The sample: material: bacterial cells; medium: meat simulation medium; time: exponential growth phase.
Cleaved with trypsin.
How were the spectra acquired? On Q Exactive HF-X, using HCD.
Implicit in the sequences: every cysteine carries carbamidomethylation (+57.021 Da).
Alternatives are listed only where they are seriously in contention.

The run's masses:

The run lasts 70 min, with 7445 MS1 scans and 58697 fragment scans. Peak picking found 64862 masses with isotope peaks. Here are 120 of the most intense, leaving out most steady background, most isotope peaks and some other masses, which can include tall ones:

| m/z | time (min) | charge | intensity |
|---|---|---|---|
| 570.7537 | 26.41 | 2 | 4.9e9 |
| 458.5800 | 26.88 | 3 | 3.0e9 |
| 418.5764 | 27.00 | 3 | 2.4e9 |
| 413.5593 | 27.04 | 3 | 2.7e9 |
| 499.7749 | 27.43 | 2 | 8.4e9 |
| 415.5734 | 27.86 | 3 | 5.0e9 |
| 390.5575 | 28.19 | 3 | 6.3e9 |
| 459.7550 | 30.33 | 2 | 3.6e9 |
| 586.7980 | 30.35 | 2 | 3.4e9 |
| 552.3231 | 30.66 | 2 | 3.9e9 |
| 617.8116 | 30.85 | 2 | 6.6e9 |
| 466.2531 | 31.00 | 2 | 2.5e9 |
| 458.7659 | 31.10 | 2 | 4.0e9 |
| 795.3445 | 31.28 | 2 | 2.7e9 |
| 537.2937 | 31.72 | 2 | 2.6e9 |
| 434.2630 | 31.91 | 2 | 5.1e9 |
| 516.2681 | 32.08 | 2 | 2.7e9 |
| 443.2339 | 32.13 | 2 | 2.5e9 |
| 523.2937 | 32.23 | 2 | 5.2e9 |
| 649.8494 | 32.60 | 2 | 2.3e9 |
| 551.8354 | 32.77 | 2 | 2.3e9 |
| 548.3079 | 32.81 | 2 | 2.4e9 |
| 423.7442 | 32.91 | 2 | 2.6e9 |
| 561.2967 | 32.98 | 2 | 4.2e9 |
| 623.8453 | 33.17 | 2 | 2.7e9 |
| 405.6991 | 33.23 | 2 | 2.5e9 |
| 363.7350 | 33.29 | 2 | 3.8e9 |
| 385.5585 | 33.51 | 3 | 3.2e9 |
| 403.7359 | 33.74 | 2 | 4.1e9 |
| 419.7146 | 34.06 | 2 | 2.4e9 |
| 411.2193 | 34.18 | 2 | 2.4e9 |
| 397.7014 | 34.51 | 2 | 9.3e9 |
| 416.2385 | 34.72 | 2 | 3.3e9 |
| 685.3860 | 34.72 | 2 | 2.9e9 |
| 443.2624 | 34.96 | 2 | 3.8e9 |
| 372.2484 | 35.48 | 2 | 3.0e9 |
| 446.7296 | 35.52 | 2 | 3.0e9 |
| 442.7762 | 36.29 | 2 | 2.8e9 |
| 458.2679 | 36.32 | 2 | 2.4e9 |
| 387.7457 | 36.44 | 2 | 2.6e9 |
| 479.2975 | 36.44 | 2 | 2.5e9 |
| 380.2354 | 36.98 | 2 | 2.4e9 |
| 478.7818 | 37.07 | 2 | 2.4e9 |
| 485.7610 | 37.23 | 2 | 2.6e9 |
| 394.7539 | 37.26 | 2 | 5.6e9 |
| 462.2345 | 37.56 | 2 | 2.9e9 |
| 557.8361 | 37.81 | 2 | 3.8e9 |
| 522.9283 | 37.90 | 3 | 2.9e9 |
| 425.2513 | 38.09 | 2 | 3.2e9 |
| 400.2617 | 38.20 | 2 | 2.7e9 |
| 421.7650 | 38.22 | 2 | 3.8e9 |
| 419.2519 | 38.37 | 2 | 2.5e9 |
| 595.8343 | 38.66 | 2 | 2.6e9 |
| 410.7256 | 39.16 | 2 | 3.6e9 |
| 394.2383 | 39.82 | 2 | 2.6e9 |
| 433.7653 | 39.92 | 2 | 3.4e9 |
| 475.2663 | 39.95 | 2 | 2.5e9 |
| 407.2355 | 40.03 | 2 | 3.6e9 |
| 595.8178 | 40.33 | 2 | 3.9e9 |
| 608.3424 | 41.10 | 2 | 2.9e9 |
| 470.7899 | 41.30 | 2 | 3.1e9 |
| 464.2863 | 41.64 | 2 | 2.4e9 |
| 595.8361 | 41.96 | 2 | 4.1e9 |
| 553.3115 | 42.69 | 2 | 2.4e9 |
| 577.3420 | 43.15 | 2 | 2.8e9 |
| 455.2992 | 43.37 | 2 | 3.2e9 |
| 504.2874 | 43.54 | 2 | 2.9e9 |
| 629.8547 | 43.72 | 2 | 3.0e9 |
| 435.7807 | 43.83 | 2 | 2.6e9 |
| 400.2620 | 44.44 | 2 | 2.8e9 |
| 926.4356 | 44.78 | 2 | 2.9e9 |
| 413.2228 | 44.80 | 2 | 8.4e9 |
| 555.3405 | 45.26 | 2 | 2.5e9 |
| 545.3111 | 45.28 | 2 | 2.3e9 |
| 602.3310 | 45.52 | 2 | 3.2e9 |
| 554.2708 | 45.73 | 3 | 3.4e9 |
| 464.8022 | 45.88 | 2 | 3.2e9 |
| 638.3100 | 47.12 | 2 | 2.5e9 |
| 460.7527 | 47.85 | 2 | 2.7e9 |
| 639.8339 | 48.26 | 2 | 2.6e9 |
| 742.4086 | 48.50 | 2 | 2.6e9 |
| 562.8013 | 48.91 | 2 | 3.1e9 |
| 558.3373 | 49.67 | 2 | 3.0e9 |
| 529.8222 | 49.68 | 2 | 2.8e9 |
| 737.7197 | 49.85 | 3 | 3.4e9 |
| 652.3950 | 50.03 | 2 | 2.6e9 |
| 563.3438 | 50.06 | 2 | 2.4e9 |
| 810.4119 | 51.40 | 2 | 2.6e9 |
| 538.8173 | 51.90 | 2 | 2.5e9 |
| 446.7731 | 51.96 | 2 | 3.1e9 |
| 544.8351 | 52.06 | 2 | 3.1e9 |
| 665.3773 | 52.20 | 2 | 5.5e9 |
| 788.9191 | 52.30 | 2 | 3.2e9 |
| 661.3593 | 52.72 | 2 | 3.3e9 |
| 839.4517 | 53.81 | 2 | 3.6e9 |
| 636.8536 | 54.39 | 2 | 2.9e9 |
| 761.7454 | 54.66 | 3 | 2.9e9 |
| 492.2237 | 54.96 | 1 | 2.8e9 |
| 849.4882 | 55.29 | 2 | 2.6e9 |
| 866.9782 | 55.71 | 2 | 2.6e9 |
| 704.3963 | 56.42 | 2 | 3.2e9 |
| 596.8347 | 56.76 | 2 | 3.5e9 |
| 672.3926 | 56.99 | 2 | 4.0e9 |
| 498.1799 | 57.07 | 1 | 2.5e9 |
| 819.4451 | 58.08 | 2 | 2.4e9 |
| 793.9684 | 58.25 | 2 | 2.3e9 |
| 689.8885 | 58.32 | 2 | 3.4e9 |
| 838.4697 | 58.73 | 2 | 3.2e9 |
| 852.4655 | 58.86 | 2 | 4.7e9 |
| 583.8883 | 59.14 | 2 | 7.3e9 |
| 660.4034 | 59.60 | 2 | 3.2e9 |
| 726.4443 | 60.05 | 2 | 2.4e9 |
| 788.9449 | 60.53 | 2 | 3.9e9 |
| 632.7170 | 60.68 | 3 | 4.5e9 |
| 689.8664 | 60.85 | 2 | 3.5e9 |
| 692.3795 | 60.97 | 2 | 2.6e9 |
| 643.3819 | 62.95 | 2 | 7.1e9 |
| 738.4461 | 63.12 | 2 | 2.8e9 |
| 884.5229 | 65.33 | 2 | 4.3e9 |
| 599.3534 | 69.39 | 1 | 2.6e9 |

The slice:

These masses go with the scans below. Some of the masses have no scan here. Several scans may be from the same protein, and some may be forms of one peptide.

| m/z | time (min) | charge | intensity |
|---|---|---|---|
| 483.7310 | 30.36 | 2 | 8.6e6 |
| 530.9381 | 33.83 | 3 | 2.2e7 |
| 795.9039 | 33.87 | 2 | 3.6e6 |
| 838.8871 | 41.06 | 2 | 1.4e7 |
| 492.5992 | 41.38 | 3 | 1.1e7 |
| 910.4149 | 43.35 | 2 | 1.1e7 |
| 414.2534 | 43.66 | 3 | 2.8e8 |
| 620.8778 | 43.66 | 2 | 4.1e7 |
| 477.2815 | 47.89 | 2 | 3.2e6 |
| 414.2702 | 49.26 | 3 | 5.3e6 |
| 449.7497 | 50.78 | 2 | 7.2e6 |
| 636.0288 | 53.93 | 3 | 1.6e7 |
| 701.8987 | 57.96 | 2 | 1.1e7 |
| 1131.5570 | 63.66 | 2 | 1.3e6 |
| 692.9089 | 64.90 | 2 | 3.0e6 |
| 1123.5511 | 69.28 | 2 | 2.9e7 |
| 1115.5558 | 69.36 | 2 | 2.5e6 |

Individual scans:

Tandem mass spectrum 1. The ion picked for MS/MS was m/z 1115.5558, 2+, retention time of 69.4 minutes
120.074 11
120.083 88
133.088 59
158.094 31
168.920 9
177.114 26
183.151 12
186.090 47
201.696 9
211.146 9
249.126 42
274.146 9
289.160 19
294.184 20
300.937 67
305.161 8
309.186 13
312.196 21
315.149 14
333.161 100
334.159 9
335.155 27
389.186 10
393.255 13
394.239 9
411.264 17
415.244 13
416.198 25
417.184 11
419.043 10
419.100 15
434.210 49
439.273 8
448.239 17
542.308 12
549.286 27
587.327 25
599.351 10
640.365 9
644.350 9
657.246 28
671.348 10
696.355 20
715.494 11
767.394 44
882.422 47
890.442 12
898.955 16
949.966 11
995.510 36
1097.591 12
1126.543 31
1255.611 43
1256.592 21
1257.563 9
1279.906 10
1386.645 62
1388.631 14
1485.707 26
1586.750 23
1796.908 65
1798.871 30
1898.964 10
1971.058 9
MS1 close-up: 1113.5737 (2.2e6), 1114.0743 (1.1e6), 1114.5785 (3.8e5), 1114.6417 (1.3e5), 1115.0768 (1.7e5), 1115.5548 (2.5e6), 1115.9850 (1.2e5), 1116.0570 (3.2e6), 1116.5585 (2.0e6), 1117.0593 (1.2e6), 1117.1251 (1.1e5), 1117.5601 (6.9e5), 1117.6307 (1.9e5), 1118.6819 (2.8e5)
Peak identities: 335.155 = y2, 448.239 = y3, 549.286 = y4, 696.355 = y5, 767.394 = y6, 882.422 = y7, 995.510 = y8, 1126.543 = y9, 1255.611 = y10, 1386.645 = y11, 1485.707 = y12, 1586.750 = y13, 1796.908 = y15, 898.955 = y15²⁺, 186.090 = b2, 333.161 = b3, 434.210 = b4, 644.350 = b6, 890.442 = y15-NH3²⁺, 315.149 = b3-H2O, 416.198 = b4-H2O, 417.184 = b4-NH3, 158.094 = a2, 305.161 = a3, 183.151 = PL-CO internal, 211.146 = PL internal, 249.126 = FT internal, 294.184 = TPL-H2O internal, 312.196 = TPL internal, 411.264 = PLTV internal, 542.308 = PLTVM internal, 671.348 = PLTVME internal, 120.083 = imm. F
What it could be: {"NAFTPLTVMEMIDAFTICR": "high, 99%"}
Source protein: 1,4-dihydroxy-2-naphthoyl-CoA synthase (menB, A0A1D2LP08)

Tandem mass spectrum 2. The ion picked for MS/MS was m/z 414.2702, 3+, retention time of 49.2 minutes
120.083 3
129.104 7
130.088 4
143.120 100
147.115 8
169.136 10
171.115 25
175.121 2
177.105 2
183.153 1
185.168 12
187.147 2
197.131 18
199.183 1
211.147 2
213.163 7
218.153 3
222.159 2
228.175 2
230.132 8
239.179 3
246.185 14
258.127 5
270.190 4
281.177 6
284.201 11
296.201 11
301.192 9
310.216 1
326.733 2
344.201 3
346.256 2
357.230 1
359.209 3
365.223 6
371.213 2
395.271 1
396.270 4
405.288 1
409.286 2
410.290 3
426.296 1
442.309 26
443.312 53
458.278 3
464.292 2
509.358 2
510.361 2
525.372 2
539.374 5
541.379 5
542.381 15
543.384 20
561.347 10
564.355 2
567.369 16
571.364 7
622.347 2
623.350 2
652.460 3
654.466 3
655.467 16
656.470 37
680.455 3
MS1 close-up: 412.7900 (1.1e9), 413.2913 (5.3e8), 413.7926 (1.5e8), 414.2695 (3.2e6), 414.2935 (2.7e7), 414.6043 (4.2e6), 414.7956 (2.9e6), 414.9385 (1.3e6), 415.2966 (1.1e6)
Peak identities: 147.115 = y1, 218.153 = y2, 365.223 = y3, 464.292 = y4, 561.347 = y5, 281.177 = y5²⁺, 564.355 = y10²⁺, 357.230 = b3, 567.369 = b5, 680.455 = b6, 129.104 = y1-H2O, 130.088 = y1-NH3, 539.374 = a5, 652.460 = a6, 120.083 = imm. F
What it could be: {"ISRPLIPVFAK": "fairly high, 90%"}
Source protein: phosphatidylserine decarboxylase (psd, A0A1D2LQ04)

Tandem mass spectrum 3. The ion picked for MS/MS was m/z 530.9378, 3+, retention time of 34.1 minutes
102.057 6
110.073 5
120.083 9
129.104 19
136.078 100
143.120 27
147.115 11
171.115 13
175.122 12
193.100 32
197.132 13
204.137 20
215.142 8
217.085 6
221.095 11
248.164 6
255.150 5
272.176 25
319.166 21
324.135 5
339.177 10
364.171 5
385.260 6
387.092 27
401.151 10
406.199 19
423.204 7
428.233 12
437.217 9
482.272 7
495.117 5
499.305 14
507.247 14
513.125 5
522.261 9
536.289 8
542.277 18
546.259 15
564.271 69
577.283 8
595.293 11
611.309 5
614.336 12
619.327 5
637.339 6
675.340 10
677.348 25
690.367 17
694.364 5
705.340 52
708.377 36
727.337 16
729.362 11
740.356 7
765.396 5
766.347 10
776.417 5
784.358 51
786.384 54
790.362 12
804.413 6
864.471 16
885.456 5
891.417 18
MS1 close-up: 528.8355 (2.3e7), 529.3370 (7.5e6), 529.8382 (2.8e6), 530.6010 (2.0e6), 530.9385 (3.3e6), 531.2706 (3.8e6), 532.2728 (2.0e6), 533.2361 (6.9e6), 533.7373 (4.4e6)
Peak identities: 175.122 = y1, 272.176 = y2, 385.260 = y3, 499.305 = y4, 614.336 = y5, 729.362 = y6, 786.384 = y7, 885.456 = y8, 428.233 = b4, 542.277 = b6, 705.340 = b7, 804.413 = b8, 255.150 = y2-NH3, 120.083 = b2-NH3²⁺, 677.348 = a7, 776.417 = a8, 136.078 = imm. Y
What it could be: {"VRGN(+0.98)GGYVGDDNIPR picked at isotope +1": "fairly high, 90%"}
Source protein: 1,4-dihydroxy-2-naphthoyl-CoA synthase (menB, A0A1D2LP08)

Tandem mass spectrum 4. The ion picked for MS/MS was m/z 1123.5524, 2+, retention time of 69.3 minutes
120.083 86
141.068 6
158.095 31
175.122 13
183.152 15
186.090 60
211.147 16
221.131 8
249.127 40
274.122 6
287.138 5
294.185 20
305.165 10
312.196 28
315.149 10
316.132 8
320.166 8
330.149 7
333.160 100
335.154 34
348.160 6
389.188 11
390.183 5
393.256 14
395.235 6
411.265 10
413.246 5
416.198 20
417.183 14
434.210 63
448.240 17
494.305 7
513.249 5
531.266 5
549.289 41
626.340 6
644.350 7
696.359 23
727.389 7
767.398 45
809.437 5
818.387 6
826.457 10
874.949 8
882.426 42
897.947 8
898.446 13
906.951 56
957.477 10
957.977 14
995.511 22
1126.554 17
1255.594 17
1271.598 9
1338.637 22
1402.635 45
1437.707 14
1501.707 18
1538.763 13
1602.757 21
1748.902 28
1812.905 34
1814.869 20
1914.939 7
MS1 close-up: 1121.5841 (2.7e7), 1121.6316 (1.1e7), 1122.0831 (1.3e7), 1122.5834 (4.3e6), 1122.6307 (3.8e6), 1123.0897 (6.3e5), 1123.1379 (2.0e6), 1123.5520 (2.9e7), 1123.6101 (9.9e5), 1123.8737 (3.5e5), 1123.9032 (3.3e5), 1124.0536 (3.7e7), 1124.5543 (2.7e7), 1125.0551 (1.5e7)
Against scan 1, this peptide measures about 15.99 Da heavier. Shared peaks include scan 1's y3, y4, y5, y6, y7, y8, y9 and y10. Moved by the same mass, divided by the ion's charge: scan 1's y11 to 1402.635, y12 to 1501.707, y13 to 1602.757, y15 to 1812.905, y15²⁺ to 906.951.
Peak identities: 175.122 = y1, 335.154 = y2, 448.240 = y3, 549.289 = y4, 696.359 = y5, 767.398 = y6, 882.426 = y7, 995.511 = y8, 1126.554 = y9, 1255.594 = y10, 1402.635 = y11, 1501.707 = y12, 1602.757 = y13, 1812.905 = y15, 906.951 = y15²⁺, 957.477 = y16²⁺, 186.090 = b2, 333.160 = b3, 434.210 = b4, 531.266 = b5, 644.350 = b6, 1338.637 = y11-CH4SO, 1437.707 = y12-CH4SO, 1538.763 = y13-CH4SO, 1748.902 = y15-CH4SO, 874.949 = y15-CH4SO²⁺, 897.947 = y15-H2O²⁺, 898.446 = y15-NH3²⁺, 315.149 = b3-H2O, 316.132 = b3-NH3, 416.198 = b4-H2O, 417.183 = b4-NH3, 513.249 = b5-H2O, 626.340 = b6-H2O, 727.389 = b7-H2O, 826.457 = b8-H2O, 158.095 = a2, 305.165 = a3, 183.152 = PL-CO internal, 211.147 = PL internal, 221.131 = FT-CO internal, 249.127 = FT internal, 294.185 = TPL-H2O internal, 312.196 = TPL internal, 320.166 = AFT internal, 411.265 = PLTV internal, 413.246 = TPLT internal, 120.083 = imm. F, 957.977 = y16²⁺+i
What it could be: {"NAFTPLTVM(+15.99)EMIDAFTICR": "high, 99%"}
Source protein: 1,4-dihydroxy-2-naphthoyl-CoA synthase (menB, A0A1D2LP08)

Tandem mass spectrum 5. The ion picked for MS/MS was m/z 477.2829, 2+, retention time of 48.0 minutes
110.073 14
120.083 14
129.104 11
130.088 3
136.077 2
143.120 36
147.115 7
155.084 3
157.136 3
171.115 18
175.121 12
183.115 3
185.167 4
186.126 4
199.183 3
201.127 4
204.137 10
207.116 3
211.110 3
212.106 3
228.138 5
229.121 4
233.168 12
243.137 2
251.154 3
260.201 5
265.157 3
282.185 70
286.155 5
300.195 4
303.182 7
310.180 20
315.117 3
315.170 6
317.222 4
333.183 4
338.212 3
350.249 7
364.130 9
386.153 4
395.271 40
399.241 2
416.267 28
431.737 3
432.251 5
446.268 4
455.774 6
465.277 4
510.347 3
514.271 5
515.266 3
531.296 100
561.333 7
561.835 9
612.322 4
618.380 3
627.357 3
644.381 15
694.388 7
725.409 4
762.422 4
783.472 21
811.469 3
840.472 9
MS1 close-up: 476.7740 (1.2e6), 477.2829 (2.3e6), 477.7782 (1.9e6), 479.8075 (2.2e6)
Peak identities: 175.121 = y1, 303.182 = y2, 416.267 = y3, 531.296 = y4, 644.381 = y5, 840.472 = y7, 211.110 = b2, 310.180 = b3, 286.155 = y2-NH3, 399.241 = y3-NH3, 514.271 = y4-NH3, 627.357 = y5-NH3, 183.115 = a2, 282.185 = a3, 201.127 = LD-CO internal, 229.121 = LD internal
What it could be: {"LN(-17.03)VLDLQR": "low, 45%"}
Source protein: 1,4-dihydroxy-2-naphthoyl-CoA synthase (menB, A0A1D2LP08), if the peptide is right

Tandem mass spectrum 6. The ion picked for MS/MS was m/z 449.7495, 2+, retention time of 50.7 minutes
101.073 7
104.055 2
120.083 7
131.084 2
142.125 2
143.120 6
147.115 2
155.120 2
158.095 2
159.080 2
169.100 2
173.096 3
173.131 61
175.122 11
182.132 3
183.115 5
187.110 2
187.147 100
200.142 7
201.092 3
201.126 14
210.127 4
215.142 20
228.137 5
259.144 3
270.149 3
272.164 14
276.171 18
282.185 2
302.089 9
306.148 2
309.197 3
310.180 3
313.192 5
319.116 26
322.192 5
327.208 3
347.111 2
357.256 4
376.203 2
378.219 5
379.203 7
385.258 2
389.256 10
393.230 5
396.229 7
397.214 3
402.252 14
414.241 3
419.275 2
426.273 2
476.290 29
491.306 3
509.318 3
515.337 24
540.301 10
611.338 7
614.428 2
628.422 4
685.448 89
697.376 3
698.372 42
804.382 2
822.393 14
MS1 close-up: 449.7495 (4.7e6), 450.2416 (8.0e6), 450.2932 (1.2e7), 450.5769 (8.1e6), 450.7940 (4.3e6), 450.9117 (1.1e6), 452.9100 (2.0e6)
Peak identities: 175.122 = y1, 393.230 = y3, 540.301 = y4, 611.338 = y5, 698.372 = y6, 201.126 = b2, 158.095 = y1-NH3, 376.203 = y3-NH3, 183.115 = b2-H2O, 270.149 = b3-H2O, 173.131 = a2, 306.148 = SAF internal, 120.083 = imm. F
What it could be: {"SLSAFFAR": "high, 98%"}
Source protein: phosphatidylserine decarboxylase (psd, A0A1D2LQ04)
Looks chimeric with: TIGIIGLGR (2+, m/z 450.29): 215.142 = b2, 272.164 = b3, 402.252 = y4, 515.337 = y5, 628.422 = y6, 685.448 = y7

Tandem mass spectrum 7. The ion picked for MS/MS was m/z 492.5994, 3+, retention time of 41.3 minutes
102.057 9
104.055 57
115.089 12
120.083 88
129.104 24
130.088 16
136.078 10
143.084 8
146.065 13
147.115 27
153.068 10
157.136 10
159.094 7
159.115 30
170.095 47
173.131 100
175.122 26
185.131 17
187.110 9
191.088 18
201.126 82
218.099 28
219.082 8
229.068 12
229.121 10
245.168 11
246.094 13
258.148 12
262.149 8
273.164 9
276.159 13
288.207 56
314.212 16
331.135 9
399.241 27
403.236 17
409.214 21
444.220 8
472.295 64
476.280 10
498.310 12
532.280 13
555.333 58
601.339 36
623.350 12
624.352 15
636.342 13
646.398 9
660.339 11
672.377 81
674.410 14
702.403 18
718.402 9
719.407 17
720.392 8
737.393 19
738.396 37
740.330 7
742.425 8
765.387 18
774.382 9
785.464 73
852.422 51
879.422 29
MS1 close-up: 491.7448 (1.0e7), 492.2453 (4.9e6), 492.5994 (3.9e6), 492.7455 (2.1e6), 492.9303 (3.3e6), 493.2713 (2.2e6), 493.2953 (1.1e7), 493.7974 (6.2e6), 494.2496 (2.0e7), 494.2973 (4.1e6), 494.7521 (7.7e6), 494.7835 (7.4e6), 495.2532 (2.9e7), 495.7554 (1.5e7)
Peak identities: 175.122 = y1, 288.207 = y2, 403.236 = y3, 532.280 = y4, 660.339 = y5, 774.382 = y6, 399.241 = b3, 498.310 = b4, 555.333 = b5, 702.403 = b6, 674.410 = a6, 738.396 = precursor²⁺, 102.057 = imm. E, 120.083 = imm. F
What it could be: {"RLEVGFNQEDIR": "high, 99%"}
Source protein: Regulatory protein Spx (Redox-active center Transcription regulation) (spxA, A0A1D2KDF5)
Looks chimeric with: MSENIFDK (2+, m/z 492.24): 147.115 = y1, 219.082 = b2, 409.214 = y3, 636.342 = y5, 765.387 = y6, 852.422 = y7

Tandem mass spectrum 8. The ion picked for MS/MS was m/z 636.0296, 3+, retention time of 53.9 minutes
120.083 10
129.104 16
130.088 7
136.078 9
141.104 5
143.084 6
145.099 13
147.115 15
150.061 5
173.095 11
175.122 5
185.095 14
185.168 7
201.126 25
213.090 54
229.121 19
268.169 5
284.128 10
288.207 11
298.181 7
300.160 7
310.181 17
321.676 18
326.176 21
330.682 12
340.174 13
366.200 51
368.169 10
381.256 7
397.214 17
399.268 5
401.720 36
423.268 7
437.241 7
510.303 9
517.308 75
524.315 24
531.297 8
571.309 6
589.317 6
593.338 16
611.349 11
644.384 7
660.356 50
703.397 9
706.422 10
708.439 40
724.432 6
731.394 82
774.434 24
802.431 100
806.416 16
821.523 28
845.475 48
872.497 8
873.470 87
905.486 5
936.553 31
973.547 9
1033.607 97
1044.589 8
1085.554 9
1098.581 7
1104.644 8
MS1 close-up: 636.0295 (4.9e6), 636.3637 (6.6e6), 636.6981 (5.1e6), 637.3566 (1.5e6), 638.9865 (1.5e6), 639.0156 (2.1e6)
Peak identities: 147.115 = y1, 310.181 = y2, 423.268 = y3, 524.315 = y4, 708.439 = y6, 821.523 = y7, 936.553 = y8, 1033.607 = y9, 517.308 = y9²⁺, 1104.644 = y10, 589.317 = b5, 660.356 = b6, 330.682 = b6²⁺, 731.394 = b7, 366.200 = b7²⁺, 802.431 = b8, 401.720 = b8²⁺, 873.470 = b9, 437.241 = b9²⁺, 1085.554 = b11, 129.104 = y1-H2O, 130.088 = y1-NH3, 774.434 = y15-H2O²⁺, 571.309 = b5-H2O, 321.676 = b6-H2O²⁺, 703.397 = a7, 845.475 = a9, 143.084 = AA internal, 145.099 = TA-CO internal, 173.095 = TA internal, 185.095 = PS internal, 213.090 = PD internal, 284.128 = APD internal, 326.176 = PDI internal, 397.214 = APDI internal, 399.268 = IALT internal, 510.303 = PDIAL internal, 611.349 = PDIALT internal, 120.083 = imm. F, 136.078 = imm. Y
What it could be: {"RPSFTAAAAPDIALTLYK": "high, 99%"}
Source protein: D-aminoacyl-tRNA deacylase (dtd, A0A1D2KIP3)
Looks chimeric with: DLATDLIINER (2+, m/z 636.85): 175.122 = y1, 229.121 = b2, 300.160 = b3, 531.297 = y4, 644.384 = y5, 872.497 = y7, 973.547 = y8, 1044.589 = y9, 1098.581 = b10

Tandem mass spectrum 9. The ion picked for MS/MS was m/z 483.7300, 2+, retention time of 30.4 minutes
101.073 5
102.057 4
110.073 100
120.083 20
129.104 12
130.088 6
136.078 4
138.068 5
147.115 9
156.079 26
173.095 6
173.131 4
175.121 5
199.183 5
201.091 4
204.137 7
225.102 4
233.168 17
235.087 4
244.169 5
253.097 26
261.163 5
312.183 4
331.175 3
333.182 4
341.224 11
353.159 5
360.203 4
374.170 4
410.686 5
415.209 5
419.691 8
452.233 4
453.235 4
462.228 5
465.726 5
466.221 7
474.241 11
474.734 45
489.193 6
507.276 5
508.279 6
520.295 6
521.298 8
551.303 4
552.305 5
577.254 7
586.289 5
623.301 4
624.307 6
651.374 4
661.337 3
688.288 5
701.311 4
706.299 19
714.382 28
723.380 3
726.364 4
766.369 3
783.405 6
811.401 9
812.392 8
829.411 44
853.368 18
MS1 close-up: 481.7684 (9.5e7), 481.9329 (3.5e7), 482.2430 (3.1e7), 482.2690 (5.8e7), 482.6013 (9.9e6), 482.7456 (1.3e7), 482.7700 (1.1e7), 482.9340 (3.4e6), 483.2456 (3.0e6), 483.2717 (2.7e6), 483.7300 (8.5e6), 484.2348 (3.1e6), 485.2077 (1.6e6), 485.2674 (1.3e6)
Peak identities: 147.115 = y1, 204.137 = y2, 333.182 = y3, 462.228 = y4, 577.254 = y5, 706.299 = y6, 853.368 = y7, 261.163 = b2, 129.104 = y1-H2O, 130.088 = y1-NH3, 688.288 = y6-H2O, 233.168 = a2, 102.057 = imm. E, 120.083 = imm. F
What it could be: {"IFEDEEGK": "high, 99%"}
Source protein: D-aminoacyl-tRNA deacylase (dtd, A0A1D2KIP3)

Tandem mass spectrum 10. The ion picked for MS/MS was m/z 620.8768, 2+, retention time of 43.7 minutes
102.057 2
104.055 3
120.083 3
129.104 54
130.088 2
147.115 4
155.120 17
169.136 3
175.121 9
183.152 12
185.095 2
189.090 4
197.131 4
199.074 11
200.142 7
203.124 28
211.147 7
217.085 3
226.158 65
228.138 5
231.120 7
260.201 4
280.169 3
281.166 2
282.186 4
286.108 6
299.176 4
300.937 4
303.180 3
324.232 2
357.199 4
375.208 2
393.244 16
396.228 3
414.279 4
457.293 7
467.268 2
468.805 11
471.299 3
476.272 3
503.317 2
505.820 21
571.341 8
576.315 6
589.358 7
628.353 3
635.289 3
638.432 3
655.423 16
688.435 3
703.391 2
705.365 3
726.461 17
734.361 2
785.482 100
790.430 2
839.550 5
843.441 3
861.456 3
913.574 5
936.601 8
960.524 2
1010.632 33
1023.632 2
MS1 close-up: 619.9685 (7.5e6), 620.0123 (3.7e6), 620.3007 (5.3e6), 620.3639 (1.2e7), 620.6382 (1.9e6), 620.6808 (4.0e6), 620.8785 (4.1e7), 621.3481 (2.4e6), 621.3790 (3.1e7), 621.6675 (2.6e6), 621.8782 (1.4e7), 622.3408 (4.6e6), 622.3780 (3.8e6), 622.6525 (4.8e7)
Peak identities: 175.121 = y1, 476.272 = y4, 589.358 = y5, 785.482 = y7, 393.244 = y7²⁺, 913.574 = y8, 457.293 = y8²⁺, 1010.632 = y9, 505.820 = y9²⁺, 571.341 = y10²⁺, 231.120 = b2, 203.124 = a2, 169.136 = PV-CO internal, 197.131 = PV internal, 226.158 = PK internal, 357.199 = MPK internal, 104.055 = imm. M
What it could be: {"VMPKPVIAMVR": "high, 99%"}
Source protein: 1,4-dihydroxy-2-naphthoyl-CoA synthase (menB, A0A1D2LP08)
Looks chimeric with: DTSPIAPQAVIK (2+, m/z 620.36): 147.115 = y1, 217.085 = b2, 260.201 = y2, 655.423 = y6, 726.461 = y7, 839.550 = y8, 936.601 = y9, 1023.632 = y10

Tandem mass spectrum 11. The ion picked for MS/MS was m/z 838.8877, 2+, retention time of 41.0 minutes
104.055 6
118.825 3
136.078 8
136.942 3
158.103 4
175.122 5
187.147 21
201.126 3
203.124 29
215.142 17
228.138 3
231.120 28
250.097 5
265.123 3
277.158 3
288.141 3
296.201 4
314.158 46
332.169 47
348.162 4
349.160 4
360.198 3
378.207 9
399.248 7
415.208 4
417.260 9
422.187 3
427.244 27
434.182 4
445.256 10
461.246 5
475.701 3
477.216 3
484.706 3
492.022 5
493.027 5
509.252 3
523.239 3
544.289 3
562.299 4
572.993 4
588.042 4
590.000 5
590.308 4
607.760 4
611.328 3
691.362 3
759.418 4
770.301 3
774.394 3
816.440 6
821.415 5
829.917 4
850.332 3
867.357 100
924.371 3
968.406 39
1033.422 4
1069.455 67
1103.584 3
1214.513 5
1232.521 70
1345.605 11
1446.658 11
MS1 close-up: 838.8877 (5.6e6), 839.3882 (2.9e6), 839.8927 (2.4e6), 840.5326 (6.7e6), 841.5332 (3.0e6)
Peak identities: 175.122 = y1, 422.187 = y3, 523.239 = y4, 770.301 = y6, 867.357 = y7, 434.182 = y7²⁺, 968.406 = y8, 484.706 = y8²⁺, 1069.455 = y9, 1232.521 = y10, 1345.605 = y11, 1446.658 = y12, 231.120 = b2, 332.169 = b3, 445.256 = b4, 850.332 = y7-NH3, 475.701 = y8-H2O²⁺, 1214.513 = y10-H2O, 607.760 = y10-H2O²⁺, 314.158 = b3-H2O, 427.244 = b4-H2O, 590.308 = b5-H2O, 691.362 = b6-H2O, 203.124 = a2, 417.260 = a4, 187.147 = TI-CO internal, 201.126 = VT internal, 215.142 = TI internal, 265.123 = YT internal, 277.158 = IY internal, 360.198 = TIY-H2O internal, 378.207 = TIY internal, 104.055 = imm. M, 136.078 = imm. Y
What it could be: {"MVTIYTTPSCTSCR": "high, 99%"}
Source protein: Regulatory protein Spx (Redox-active center Transcription regulation) (spxA, A0A1D2KDF5)

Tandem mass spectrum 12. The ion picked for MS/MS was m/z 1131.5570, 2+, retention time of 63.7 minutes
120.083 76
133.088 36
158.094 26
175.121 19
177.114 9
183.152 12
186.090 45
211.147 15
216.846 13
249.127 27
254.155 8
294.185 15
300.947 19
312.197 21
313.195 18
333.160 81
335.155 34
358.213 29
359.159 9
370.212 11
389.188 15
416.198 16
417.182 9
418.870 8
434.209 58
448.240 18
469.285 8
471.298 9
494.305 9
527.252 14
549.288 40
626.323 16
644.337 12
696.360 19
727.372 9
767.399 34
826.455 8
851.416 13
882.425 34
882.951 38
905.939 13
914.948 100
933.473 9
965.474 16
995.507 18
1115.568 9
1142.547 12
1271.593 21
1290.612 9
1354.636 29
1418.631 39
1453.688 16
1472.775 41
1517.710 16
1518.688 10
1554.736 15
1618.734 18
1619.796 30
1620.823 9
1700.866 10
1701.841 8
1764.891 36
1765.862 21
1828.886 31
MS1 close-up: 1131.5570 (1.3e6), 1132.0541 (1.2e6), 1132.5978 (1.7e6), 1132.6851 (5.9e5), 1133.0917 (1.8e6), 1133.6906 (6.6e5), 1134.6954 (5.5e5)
Relative to scan 4, the neutral mass is about 16.01 Da heavier. Shared peaks include that scan's y1, y2, y3, y4, y5, y6, y7 and y8. Moved by the same mass: scan 4's y9 to 1142.547, y10 to 1271.593, y11 to 1418.631, y12 to 1517.710, y15 to 1828.886.
Peak identities: 175.121 = y1, 335.155 = y2, 448.240 = y3, 549.288 = y4, 696.360 = y5, 767.399 = y6, 882.425 = y7, 995.507 = y8, 1142.547 = y9, 1271.593 = y10, 1418.631 = y11, 1517.710 = y12, 1828.886 = y15, 914.948 = y15²⁺, 965.474 = y16²⁺, 186.090 = b2, 333.160 = b3, 434.209 = b4, 1354.636 = y11-CH4SO, 1764.891 = y15-CH4SO, 882.951 = y15-CH4SO²⁺, 905.939 = y15-H2O²⁺, 933.473 = y16-CH4SO²⁺, 416.198 = b4-H2O, 417.182 = b4-NH3, 826.455 = b8-H2O, 158.094 = a2, 183.152 = PL-CO internal, 211.147 = PL internal, 249.127 = FT internal, 294.185 = TPL-H2O internal, 312.197 = TPL internal, 120.083 = imm. F
What it could be: {"NAFTPLTVM(+15.99)EM(+15.99)IDAFTICR": "fairly high, 90%"}
Source protein: 1,4-dihydroxy-2-naphthoyl-CoA synthase (menB, A0A1D2LP08)
Looks chimeric with: VTAADSVFPFAQAETAWLPNK (2+, m/z 1132.09): 358.213 = y3, 471.298 = y4, 644.337 = b7, 1472.775 = y13

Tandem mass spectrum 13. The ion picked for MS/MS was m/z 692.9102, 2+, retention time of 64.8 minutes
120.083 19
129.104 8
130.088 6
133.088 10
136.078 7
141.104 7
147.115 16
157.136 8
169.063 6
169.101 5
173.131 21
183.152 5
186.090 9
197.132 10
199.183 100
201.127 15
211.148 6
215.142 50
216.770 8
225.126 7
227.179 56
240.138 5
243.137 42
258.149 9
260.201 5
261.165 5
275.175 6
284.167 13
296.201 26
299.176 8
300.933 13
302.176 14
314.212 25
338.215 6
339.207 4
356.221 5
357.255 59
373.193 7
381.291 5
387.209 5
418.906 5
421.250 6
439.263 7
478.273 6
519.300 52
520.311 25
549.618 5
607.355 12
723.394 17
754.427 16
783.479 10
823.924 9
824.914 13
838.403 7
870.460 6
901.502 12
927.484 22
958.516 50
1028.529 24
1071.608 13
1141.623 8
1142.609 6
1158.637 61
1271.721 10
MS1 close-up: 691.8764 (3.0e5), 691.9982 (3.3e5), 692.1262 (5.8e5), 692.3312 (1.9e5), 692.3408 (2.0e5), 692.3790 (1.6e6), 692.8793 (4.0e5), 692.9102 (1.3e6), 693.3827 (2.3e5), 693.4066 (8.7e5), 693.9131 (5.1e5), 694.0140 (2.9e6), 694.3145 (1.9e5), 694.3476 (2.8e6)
Peak identities: 147.115 = y1, 260.201 = y2, 357.255 = y3, 607.355 = y5, 754.427 = y6, 901.502 = y7, 958.516 = y8, 1071.608 = y9, 1158.637 = y10, 1271.721 = y11, 227.179 = b2, 314.212 = b3, 129.104 = y1-H2O, 130.088 = y1-NH3, 1141.623 = y10-NH3, 296.201 = b3-H2O, 199.183 = a2, 173.131 = LS-CO internal, 183.152 = PL-CO internal, 201.127 = LS internal, 211.148 = PL internal, 240.138 = SLG-H2O internal, 258.149 = SLG internal, 120.083 = imm. F, 136.078 = imm. Y
What it could be: {"ILSLGFFSYPLK": "high, 99%"}
Source protein: phosphatidylserine decarboxylase (psd, A0A1D2LQ04)
Looks chimeric with: ELLTGFGFPFQK (2+, m/z 692.38): 243.137 = b2, 275.175 = y2, 356.221 = b3, 519.300 = y4, 723.394 = y6, 870.460 = y7, 927.484 = y8, 1028.529 = y9

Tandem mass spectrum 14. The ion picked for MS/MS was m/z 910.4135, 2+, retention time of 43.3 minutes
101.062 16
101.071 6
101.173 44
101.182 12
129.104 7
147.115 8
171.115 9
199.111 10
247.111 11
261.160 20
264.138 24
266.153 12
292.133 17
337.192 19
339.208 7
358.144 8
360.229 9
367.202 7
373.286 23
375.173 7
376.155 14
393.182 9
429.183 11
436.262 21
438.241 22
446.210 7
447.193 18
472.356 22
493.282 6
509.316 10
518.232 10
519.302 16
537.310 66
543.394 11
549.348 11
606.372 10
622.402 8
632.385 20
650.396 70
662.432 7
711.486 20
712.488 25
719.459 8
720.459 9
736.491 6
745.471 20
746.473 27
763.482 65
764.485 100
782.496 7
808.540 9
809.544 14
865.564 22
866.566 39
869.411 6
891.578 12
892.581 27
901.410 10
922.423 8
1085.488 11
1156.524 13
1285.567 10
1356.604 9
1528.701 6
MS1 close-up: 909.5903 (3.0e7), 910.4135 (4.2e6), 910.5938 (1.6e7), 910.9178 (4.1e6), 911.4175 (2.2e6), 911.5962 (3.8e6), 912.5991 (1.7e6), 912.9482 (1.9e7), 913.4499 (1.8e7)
Peak identities: 147.115 = y1, 261.160 = y2, 360.229 = y3, 922.423 = y7, 1085.488 = y8, 1156.524 = y9, 1285.567 = y10, 1356.604 = y11, 1528.701 = y13, 292.133 = b2, 393.182 = b3, 129.104 = y1-H2O, 375.173 = b3-H2O, 376.155 = b3-NH3, 446.210 = b4-H2O, 447.193 = b4-NH3, 518.232 = b5-NH3, 101.071 = a1, 264.138 = a2, 901.410 = precursor-H2O²⁺
What it could be: {"QYTAAEAYDM(+15.99)NWVNK": "high, 99%"}
Source protein: 1,4-dihydroxy-2-naphthoyl-CoA synthase (menB, A0A1D2LP08)

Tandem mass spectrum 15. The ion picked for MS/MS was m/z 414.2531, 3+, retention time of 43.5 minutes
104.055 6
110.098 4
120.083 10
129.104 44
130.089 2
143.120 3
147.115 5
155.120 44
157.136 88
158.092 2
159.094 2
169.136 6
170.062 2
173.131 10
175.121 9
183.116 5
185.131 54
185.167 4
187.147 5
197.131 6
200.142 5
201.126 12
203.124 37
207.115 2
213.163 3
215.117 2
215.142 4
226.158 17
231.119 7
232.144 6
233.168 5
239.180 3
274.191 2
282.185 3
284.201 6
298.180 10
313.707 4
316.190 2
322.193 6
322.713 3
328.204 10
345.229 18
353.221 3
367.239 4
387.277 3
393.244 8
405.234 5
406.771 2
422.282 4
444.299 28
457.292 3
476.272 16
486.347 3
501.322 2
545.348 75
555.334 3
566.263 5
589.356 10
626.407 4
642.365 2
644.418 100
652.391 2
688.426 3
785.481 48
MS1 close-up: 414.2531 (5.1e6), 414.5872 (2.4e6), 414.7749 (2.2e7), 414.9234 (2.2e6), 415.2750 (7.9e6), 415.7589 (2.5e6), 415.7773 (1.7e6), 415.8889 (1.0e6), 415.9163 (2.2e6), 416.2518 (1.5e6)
The same neutral mass as scan 10, in a different charge state and at about the same time. Recurring here: scan 10's b2, y1, y4, y5, y7, y7²⁺ and y8²⁺.
Peak identities: 175.121 = y1, 274.191 = y2, 405.234 = y3, 476.272 = y4, 589.356 = y5, 688.426 = y6, 785.481 = y7, 393.244 = y7²⁺, 457.292 = y8²⁺, 231.119 = b2, 652.391 = b6, 158.092 = y1-NH3, 203.124 = a2, 104.055 = imm. M
What it could be: {"VMPKPVIAMVR": "high, 99%"}
Source protein: 1,4-dihydroxy-2-naphthoyl-CoA synthase (menB, A0A1D2LP08)

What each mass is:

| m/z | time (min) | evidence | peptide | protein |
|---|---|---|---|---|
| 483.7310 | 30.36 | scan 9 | IFEDEEGK | dtd |
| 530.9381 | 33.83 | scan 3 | VRGN(+0.98)GGYVGDDNIPR picked at isotope +1 | menB |
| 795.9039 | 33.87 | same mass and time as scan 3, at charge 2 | VRGN(+0.98)GGYVGDDNIPR picked at isotope +1 | menB |
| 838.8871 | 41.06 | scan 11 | MVTIYTTPSCTSCR | spxA |
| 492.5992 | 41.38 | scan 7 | RLEVGFNQEDIR | spxA |
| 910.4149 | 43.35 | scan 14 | QYTAAEAYDM(+15.99)NWVNK | menB |
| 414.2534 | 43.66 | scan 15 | VMPKPVIAMVR | menB |
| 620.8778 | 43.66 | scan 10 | VMPKPVIAMVR | menB |
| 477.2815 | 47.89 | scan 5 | LN(-17.03)VLDLQR (only a guess) | menB, if the peptide is right |
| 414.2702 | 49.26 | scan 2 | ISRPLIPVFAK | psd |
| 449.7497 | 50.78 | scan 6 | SLSAFFAR | psd |
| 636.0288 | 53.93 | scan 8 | RPSFTAAAAPDIALTLYK | dtd |
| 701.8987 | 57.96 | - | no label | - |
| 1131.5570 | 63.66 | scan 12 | NAFTPLTVM(+15.99)EM(+15.99)IDAFTICR | menB |
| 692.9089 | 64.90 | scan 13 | ILSLGFFSYPLK | psd |
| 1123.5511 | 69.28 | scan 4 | NAFTPLTVM(+15.99)EMIDAFTICR | menB |
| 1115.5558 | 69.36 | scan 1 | NAFTPLTVMEMIDAFTICR | menB |

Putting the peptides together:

- Scans 1, 3, 4, 10, 12, 14 and 15: 4 peptides of 1,4-dihydroxy-2-naphthoyl-CoA synthase (menB, A0A1D2LP08). These scans cover residues 35-53, 79-93, 105-115 and 177-191 of its 273 residues. Scan 5 may belong here too.
- Scans 2, 6 and 13: 3 peptides of phosphatidylserine decarboxylase (psd, A0A1D2LQ04). These scans cover residues 12-23, 30-40 and 58-65 of its 254 residues.
- Scans 7 and 11: 2 peptides of Regulatory protein Spx (Redox-active center Transcription regulation) (spxA, A0A1D2KDF5). These scans cover residues 1-14 and 100-111 of its 136 residues.
- Scans 8 and 9: 2 peptides of D-aminoacyl-tRNA deacylase (dtd, A0A1D2KIP3). These scans cover residues 54-61 and 90-107 of its 148 residues.